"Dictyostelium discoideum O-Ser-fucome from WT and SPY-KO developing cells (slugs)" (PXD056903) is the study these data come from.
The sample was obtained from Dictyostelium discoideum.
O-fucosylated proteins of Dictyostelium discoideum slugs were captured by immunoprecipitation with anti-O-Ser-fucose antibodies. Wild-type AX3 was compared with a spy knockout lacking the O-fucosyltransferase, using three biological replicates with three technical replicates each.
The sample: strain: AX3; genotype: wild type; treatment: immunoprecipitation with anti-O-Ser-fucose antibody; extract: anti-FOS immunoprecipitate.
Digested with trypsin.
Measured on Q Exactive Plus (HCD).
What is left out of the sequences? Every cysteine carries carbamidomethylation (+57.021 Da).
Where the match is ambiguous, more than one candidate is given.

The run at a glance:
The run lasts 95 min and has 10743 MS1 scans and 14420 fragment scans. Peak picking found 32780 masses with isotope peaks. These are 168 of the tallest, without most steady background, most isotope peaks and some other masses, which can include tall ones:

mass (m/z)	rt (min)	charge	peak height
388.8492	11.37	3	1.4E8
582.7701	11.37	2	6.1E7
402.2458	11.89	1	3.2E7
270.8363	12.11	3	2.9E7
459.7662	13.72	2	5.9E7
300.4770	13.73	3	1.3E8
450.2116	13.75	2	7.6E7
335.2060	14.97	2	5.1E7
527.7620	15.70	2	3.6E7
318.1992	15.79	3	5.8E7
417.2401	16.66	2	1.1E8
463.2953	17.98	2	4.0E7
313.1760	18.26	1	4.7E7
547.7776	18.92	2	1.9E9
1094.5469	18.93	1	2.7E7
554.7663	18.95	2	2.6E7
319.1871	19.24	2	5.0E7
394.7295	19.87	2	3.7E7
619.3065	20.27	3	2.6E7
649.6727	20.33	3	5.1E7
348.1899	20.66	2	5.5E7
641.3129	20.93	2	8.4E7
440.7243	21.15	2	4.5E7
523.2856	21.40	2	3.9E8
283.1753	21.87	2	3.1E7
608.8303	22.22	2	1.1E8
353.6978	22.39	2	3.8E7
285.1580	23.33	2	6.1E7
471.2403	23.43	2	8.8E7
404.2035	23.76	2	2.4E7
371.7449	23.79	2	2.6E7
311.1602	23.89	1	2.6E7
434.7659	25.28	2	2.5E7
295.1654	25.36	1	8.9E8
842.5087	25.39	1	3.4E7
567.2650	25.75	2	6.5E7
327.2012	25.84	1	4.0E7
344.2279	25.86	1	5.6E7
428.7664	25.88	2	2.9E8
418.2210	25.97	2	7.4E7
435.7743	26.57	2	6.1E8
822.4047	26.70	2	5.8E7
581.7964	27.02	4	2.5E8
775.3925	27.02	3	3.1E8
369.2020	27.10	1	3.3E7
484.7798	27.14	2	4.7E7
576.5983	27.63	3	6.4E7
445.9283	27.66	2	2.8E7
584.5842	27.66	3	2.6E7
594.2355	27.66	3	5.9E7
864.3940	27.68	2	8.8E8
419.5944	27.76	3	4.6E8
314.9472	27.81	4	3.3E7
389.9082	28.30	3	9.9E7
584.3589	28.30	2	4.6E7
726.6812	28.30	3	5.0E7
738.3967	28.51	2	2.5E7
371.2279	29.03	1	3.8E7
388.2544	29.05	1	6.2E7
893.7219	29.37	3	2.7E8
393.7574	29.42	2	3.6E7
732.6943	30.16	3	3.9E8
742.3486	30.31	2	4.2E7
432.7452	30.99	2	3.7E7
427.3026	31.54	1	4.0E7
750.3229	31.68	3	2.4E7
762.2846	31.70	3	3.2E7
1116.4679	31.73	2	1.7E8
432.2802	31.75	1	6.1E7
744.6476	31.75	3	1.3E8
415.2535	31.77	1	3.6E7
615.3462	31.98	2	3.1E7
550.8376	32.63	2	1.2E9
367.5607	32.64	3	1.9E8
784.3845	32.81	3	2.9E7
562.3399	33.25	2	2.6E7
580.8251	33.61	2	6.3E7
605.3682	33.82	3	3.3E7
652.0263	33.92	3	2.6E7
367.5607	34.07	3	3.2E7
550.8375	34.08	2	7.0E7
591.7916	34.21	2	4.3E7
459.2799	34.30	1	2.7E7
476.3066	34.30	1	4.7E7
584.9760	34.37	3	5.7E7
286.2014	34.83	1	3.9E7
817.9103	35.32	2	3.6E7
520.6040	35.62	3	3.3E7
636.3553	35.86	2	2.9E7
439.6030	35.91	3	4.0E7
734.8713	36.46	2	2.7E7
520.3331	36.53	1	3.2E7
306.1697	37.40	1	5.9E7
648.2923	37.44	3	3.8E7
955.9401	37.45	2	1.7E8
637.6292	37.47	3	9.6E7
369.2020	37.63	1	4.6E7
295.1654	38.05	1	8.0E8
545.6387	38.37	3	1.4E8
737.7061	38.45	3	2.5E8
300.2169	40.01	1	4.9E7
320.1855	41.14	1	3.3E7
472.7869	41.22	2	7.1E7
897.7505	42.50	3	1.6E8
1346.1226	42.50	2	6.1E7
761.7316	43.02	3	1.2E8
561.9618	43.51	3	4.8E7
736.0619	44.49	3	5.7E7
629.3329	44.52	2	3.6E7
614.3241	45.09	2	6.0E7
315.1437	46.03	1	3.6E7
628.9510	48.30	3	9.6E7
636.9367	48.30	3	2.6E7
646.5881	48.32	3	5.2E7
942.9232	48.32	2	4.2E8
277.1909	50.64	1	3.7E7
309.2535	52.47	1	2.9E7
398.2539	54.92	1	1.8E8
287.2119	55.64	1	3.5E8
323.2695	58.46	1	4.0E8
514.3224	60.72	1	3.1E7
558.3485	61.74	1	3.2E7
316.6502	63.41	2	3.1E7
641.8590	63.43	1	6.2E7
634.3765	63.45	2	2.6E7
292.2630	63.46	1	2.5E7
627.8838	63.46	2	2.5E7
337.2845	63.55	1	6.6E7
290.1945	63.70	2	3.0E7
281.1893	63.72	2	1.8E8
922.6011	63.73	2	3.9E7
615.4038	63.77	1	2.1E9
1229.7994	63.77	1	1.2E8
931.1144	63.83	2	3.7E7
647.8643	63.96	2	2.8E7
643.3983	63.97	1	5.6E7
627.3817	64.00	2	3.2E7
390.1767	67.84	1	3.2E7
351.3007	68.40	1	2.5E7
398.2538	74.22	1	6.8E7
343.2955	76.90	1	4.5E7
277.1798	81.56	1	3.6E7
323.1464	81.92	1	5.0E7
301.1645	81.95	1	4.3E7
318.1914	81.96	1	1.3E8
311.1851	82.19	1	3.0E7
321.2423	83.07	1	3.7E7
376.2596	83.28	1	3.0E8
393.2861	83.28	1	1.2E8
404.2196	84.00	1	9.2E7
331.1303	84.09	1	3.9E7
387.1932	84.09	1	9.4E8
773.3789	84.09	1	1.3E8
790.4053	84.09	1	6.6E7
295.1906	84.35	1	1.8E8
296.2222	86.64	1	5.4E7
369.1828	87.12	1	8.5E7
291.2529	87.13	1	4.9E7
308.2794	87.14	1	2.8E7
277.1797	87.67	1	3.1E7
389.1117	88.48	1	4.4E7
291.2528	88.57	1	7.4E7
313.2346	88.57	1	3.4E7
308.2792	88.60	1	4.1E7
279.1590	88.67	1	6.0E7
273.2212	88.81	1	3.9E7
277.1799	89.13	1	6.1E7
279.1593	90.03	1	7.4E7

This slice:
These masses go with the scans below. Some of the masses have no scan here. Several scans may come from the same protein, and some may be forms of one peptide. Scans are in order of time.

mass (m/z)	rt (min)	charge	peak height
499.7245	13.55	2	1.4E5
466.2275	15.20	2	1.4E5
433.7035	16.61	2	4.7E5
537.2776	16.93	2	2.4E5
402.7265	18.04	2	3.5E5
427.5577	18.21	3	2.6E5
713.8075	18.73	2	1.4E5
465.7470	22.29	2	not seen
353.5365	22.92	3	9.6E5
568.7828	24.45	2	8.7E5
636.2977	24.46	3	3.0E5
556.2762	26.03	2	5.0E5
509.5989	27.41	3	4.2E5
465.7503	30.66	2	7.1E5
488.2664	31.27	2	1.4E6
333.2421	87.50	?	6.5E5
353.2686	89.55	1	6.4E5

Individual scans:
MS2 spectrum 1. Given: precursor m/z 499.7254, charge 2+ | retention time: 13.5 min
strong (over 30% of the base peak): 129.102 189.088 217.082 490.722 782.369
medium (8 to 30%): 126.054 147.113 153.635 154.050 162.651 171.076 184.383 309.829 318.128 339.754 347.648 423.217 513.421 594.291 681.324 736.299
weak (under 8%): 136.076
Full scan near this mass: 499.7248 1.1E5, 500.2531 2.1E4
Call: SETSGNFEK
Confidence in the match: near certain, 99%
Peak annotations: {"y1-H2O": 129.102, "y1": 147.113, "a2": 189.088, "b2": 217.082, "b3": 318.128, "y3": 423.217, "parent-H2O++": 490.722, "y5": 594.291, "y6": 681.324, "y7": 782.369}

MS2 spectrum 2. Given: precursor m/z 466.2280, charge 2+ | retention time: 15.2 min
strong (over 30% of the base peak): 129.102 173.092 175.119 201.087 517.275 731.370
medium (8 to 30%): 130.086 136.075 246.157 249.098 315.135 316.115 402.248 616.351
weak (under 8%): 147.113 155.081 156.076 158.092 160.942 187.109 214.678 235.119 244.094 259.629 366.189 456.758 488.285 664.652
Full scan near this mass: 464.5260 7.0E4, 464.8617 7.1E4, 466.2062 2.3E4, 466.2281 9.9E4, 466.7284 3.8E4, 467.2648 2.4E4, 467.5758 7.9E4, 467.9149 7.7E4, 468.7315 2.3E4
Call: AEDVDQVR
Confidence in the match: very likely, 85%
Peak annotations: {"y1-NH3": 158.092, "a2": 173.092, "y1": 175.119, "b2": 201.087, "internal DQ": 244.094, "b3": 316.115, "y6++": 366.189, "y3": 402.248, "y4": 517.275, "y5": 616.351, "y6": 731.370}

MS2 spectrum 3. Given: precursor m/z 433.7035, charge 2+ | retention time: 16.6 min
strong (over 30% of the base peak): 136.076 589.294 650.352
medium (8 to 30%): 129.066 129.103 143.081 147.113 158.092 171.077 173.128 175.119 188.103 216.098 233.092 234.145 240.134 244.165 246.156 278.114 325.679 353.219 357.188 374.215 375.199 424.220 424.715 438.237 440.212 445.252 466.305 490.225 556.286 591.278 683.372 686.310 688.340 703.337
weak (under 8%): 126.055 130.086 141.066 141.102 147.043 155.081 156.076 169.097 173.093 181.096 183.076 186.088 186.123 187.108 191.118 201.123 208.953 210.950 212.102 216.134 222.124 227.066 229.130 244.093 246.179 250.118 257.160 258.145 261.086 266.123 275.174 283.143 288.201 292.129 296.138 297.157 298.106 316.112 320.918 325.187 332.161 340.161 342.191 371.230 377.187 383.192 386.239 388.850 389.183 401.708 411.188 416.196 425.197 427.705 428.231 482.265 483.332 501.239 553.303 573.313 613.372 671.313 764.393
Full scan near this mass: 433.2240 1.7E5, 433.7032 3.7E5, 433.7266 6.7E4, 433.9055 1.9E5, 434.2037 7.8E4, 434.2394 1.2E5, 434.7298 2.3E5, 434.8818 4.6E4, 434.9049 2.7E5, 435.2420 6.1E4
Call: YNVDEAR
Confidence in the match: near certain, 99%
Peak annotations: {"Imm-Y": 136.076, "y1-NH3": 158.092, "y1": 175.119, "y2-NH3": 229.130, "y2": 246.156, "a2": 250.118, "b2-NH3": 261.086, "b2": 278.114, "internal DEA": 316.112, "y3-H2O": 357.188, "y3": 375.199, "b3": 377.187, "y4": 490.225, "y5": 589.294, "y6-NH3": 686.310, "y6": 703.337}

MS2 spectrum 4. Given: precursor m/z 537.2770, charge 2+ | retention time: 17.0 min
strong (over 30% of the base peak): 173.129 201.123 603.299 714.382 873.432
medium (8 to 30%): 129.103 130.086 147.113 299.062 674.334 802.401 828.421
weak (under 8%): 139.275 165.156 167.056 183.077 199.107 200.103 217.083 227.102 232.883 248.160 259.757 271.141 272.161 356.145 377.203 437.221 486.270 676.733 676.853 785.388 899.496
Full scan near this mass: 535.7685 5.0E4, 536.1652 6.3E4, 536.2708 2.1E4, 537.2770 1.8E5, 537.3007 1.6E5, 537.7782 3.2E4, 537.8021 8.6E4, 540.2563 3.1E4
Call: SIAQAPEETK
Confidence in the match: near certain, 99%
Peak annotations: {"y1-H2O": 129.103, "y1-NH3": 130.086, "y1": 147.113, "a2": 173.129, "internal PE-CO": 199.107, "internal AQ": 200.103, "b2": 201.123, "internal PE": 227.102, "y2": 248.160, "internal AQA": 271.141, "b3": 272.161, "internal PEE": 356.145, "y3": 377.203, "y8++": 437.221, "y5": 603.299, "y6": 674.334, "y7": 802.401, "y8": 873.432}

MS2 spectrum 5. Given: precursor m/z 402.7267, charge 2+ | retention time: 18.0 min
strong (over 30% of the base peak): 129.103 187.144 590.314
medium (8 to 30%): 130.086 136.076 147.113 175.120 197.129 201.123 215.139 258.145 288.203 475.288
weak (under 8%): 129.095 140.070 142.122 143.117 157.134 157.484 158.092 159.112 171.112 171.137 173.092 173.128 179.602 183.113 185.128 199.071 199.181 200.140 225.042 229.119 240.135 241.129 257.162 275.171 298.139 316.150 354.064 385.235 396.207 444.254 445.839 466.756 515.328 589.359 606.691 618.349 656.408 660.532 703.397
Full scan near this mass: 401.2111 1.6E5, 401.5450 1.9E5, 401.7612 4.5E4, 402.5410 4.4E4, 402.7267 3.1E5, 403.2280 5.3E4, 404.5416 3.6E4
Call: TLDSLQK
Confidence in the match: very likely, 95%
Peak annotations: {"y1-H2O": 129.103, "y1-NH3": 130.086, "y1": 147.113, "internal SL-CO": 173.128, "internal SL-H2O": 183.113, "a2": 187.144, "b2-H2O": 197.129, "internal SL": 201.123, "b2": 215.139, "internal LD": 229.119, "y2-H2O": 257.162, "y2-NH3": 258.145, "y2": 275.171, "internal LDS-H2O": 298.139, "internal LDS": 316.150, "y4": 475.288, "y5": 590.314, "y6": 703.397}

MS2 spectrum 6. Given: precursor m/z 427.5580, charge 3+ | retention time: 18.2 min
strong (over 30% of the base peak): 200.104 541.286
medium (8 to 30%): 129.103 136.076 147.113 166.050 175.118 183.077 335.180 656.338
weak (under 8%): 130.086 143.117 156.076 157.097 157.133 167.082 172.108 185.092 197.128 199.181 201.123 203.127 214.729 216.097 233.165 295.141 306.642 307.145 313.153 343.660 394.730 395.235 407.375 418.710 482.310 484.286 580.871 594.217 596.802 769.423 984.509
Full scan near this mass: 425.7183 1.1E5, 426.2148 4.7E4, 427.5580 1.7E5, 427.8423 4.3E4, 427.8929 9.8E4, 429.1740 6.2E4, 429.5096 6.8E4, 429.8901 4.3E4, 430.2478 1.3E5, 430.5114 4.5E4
Call: AQPSQLGDHSLK
Confidence in the match: very likely, 95%
Peak annotations: {"y1-H2O": 129.103, "y1-NH3": 130.086, "y1": 147.113, "internal PS-CO": 157.097, "internal PS-H2O": 167.082, "a2": 172.108, "b2-NH3": 183.077, "internal PS": 185.092, "b2": 200.104, "internal SL": 201.123, "internal SQ": 216.097, "internal QPS-H2O": 295.141, "internal QPS": 313.153, "y4": 484.286, "y10++": 541.286, "y11-NH3++": 596.802, "y6": 656.338, "y7": 769.423, "y9": 984.509}

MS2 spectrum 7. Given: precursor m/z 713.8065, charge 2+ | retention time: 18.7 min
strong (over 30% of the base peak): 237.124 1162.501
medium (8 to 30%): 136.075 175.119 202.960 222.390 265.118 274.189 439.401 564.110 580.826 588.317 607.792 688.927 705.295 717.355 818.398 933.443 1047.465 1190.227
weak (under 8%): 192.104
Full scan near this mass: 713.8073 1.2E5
Call: TYDNDTEANEVR
Confidence in the match: near certain, 99%
Peak annotations: {"Imm-Y": 136.075, "y1": 175.119, "a2": 237.124, "b2": 265.118, "y2": 274.189, "y5": 588.317, "parent-NH3++": 705.295, "y6": 717.355, "y7": 818.398, "y8": 933.443, "y9": 1047.465, "y10": 1162.501}

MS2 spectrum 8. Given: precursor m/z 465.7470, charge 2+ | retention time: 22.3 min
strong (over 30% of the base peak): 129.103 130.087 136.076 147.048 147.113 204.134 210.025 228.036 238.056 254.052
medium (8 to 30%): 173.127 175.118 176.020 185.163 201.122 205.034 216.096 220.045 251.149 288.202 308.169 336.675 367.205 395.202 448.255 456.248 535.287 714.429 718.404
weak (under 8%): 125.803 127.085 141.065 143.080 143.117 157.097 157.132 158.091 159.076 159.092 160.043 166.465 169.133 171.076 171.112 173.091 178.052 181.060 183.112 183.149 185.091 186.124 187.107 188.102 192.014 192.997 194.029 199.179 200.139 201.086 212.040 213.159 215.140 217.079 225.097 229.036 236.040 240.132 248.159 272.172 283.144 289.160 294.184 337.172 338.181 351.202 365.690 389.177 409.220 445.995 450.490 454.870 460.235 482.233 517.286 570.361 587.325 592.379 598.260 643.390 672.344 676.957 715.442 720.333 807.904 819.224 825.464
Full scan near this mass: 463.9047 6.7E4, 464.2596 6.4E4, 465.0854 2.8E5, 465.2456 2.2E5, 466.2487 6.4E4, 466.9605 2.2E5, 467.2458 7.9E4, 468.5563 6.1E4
Call: none found

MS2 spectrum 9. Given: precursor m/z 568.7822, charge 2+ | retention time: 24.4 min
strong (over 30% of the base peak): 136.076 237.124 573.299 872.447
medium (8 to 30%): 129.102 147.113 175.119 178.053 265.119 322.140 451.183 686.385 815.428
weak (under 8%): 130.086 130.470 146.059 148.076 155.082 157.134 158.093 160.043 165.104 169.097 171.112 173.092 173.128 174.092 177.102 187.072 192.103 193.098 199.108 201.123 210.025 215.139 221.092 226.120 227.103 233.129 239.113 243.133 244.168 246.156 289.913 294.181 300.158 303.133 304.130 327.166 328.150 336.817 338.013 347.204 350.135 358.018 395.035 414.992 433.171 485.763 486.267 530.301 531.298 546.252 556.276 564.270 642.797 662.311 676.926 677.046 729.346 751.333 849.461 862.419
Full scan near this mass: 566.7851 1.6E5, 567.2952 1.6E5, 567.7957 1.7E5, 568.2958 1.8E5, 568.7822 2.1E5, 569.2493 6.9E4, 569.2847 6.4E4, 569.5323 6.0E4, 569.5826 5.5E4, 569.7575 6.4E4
Call: TYGELPETAR
Confidence in the match: near certain, 99%
Peak annotations: {"Imm-Y": 136.076, "internal TA-H2O": 155.082, "y1-NH3": 158.093, "internal TA": 173.092, "y1": 175.119, "internal GE": 187.072, "internal YG-CO": 193.098, "internal PE-CO": 199.108, "internal EL-CO": 215.139, "internal YG": 221.092, "internal PE": 227.103, "a2": 237.124, "internal EL": 243.133, "y2": 246.156, "b2": 265.119, "internal GEL": 300.158, "b3-H2O": 304.130, "b3": 322.140, "internal PET": 328.150, "y3": 347.204, "internal YGE": 350.135, "b4-H2O": 433.171, "b4": 451.183, "b5-H2O": 546.252, "y5-NH3": 556.276, "b5": 564.270, "y5": 573.299, "y6": 686.385, "y7": 815.428, "y8": 872.447}

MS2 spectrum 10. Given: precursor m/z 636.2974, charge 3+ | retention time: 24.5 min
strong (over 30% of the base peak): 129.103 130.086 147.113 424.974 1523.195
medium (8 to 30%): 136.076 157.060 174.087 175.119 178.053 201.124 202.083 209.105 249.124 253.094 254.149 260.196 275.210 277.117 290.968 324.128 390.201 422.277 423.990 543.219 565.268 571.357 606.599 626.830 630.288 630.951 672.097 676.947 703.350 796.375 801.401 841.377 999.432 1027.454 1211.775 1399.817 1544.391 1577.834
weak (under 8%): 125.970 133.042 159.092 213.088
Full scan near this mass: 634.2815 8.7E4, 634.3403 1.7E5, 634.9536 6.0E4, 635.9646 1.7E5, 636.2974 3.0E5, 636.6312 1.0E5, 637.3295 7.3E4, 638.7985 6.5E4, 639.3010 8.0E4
Call: NSLAHDIQADCSGDFKK picked at isotope +1
Confidence in the match: very likely, 90%
Peak annotations: {"y1-H2O": 129.103, "y1-NH3": 130.086, "Imm-C(cam)": 133.042, "y1": 147.113, "a2": 174.087, "b2": 202.083, "y2": 275.210, "internal AHD": 324.128, "y3": 422.277, "parent-NH3+++": 630.288, "y9": 1027.454}

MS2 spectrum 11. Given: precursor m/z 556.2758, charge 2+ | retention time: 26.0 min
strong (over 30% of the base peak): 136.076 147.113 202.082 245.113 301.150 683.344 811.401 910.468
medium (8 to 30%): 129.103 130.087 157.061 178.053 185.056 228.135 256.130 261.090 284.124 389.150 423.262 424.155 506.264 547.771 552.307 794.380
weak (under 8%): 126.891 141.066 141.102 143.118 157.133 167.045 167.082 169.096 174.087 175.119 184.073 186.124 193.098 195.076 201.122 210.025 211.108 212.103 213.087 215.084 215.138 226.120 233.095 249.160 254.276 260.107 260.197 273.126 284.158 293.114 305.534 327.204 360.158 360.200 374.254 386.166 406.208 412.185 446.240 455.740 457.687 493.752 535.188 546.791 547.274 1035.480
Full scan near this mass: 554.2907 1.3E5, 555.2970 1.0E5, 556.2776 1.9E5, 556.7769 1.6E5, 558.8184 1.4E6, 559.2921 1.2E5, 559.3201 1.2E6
Call: SNVQMEYIK
Confidence in the match: near certain, 99%
Peak annotations: {"y1-H2O": 129.103, "y1-NH3": 130.087, "Imm-Y": 136.076, "y1": 147.113, "a2": 174.087, "b2-H2O": 184.073, "b2-NH3": 185.056, "b2": 202.082, "internal VQ": 228.135, "internal ME-CO": 233.095, "internal QM": 260.107, "y2": 260.197, "internal ME": 261.090, "b3-NH3": 284.124, "internal EY": 293.114, "b3": 301.150, "internal QME": 389.150, "y6++": 406.208, "b4-NH3": 412.185, "y3": 423.262, "internal MEY": 424.155, "y7++": 455.740, "parent-H2O++": 547.274, "parent-NH3++": 547.771, "y4": 552.307, "y5": 683.344, "y6-NH3": 794.380, "y6": 811.401, "y7": 910.468}

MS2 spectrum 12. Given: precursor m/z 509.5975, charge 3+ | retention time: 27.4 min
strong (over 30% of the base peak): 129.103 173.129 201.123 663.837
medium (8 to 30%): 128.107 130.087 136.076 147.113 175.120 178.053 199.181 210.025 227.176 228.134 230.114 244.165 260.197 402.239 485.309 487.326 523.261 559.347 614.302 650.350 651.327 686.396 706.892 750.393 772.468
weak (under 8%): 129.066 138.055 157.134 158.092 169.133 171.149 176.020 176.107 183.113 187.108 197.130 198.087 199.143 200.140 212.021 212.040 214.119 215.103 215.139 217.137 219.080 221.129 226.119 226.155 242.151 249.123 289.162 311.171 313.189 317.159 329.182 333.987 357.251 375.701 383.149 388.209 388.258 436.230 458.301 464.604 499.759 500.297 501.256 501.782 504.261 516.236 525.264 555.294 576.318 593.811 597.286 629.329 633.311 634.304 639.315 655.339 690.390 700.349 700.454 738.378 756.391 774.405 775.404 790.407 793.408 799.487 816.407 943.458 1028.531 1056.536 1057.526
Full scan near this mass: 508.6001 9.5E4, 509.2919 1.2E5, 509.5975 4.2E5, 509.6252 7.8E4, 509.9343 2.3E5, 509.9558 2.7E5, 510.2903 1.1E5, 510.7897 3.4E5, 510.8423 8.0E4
Call: TVVTQMHNMPQIK
Confidence in the match: near certain, 98%
Peak annotations: {"y1-H2O": 129.103, "y1-NH3": 130.087, "y1": 147.113, "a2": 173.129, "b2-H2O": 183.113, "b2": 201.123, "y2": 260.197, "internal VTQ-H2O": 311.171, "internal VTQ": 329.182, "internal MHN": 383.149, "y3": 388.258, "y4": 485.309, "y10++": 614.302, "b11++": 634.304, "y11++": 663.837}

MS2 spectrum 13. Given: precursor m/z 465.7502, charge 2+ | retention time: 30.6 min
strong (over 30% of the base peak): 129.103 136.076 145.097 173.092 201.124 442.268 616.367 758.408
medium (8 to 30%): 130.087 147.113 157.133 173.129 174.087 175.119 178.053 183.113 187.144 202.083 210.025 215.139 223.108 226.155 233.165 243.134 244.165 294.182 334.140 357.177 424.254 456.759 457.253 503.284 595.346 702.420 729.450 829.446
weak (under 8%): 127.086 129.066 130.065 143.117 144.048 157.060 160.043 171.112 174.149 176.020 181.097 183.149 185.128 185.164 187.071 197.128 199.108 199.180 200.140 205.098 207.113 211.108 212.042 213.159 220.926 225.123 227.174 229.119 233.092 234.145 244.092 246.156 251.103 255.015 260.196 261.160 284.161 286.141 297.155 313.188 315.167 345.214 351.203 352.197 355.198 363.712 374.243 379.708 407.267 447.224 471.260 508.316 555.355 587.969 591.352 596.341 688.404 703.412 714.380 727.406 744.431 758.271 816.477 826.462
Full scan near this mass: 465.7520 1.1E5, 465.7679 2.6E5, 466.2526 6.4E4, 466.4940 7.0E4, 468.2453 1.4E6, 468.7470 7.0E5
Call: TAYSTLFK
Confidence in the match: near certain, 99%
Peak annotations: {"y1-H2O": 129.103, "y1-NH3": 130.087, "Imm-Y": 136.076, "a2": 145.097, "y1": 147.113, "b2": 173.092, "y2": 294.182, "y6++": 379.708, "y3": 407.267, "y4": 508.316, "y5": 595.346, "y6": 758.408, "y7": 829.446}

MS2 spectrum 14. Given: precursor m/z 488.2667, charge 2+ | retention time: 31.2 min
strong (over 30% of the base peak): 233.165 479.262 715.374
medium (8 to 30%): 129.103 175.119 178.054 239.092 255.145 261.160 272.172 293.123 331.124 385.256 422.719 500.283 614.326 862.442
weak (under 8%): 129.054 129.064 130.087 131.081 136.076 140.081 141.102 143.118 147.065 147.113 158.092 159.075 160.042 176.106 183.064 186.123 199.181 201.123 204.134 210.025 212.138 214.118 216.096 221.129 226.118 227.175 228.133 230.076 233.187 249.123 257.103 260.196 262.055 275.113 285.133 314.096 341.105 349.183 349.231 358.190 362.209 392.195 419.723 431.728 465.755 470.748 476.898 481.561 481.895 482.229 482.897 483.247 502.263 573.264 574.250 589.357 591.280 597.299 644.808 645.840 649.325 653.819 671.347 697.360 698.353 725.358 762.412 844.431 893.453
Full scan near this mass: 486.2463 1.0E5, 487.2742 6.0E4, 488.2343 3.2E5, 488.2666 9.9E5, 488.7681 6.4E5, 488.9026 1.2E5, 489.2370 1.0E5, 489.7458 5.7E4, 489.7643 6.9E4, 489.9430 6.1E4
Call: LFTNDLPR
Confidence in the match: near certain, 99%
Peak annotations: {"y1-NH3": 158.092, "y1": 175.119, "internal TN": 216.096, "internal FT-CO": 221.129, "internal ND": 230.076, "a2": 233.165, "internal FT": 249.123, "y2-NH3": 255.145, "b2": 261.160, "y2": 272.172, "internal TND": 331.124, "y6-H2O++": 349.183, "y6++": 358.190, "b3": 362.209, "y3": 385.256, "y7-H2O++": 422.719, "y7++": 431.728, "parent-H2O++": 479.262, "y4": 500.283, "b5-H2O": 573.264, "b5-NH3": 574.250, "b5": 591.280, "y5-NH3": 597.299, "y5": 614.326, "y6-H2O": 697.360, "y6-NH3": 698.353, "y6": 715.374, "y7-H2O": 844.431, "y7": 862.442}

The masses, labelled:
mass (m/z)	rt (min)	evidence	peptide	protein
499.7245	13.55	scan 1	SETSGNFEK	nxnA
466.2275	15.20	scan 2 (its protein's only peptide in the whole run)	AEDVDQVR	vatD-1 (rests on one peptide)
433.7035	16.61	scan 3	YNVDEAR	eif1a
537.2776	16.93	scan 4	SIAQAPEETK	mvpB
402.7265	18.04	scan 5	TLDSLQK	mvpB
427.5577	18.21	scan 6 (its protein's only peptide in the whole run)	AQPSQLGDHSLK	RRM Nup35-type domain-containing protein (Q75JH1) (rests on one peptide)
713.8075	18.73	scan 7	TYDNDTEANEVR	drpp25
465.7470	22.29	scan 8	not assigned	-
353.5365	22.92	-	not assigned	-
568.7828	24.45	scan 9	TYGELPETAR	eif1a
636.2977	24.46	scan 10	NSLAHDIQADCSGDFKK picked at isotope +1	nxnA
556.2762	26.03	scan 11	SNVQMEYIK	nxnA
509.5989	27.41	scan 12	TVVTQMHNMPQIK	nxnA
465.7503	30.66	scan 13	TAYSTLFK	nxnA
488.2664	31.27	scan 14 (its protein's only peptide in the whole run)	LFTNDLPR	DDB_G0287517 (rests on one peptide)
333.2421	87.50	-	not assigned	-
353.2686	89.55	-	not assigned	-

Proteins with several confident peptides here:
- Scans 1, 10, 11, 12 and 13: 5 peptides of Annexin A7 (nxnA, P24639). These scans cover residues 217-225, 264-272 and 418-455 of its 462 residues.
- Scans 3 and 9: 2 peptides of Eukaryotic translation initiation factor 1A (eif1a, Q54YJ6). These scans cover residues 94-100 and 104-113 of its 141 residues.
- Scans 4 and 5: 2 peptides of Major vault protein beta (mvpB, P54659). These scans cover residues 636-642 and 795-804 of its 846 residues.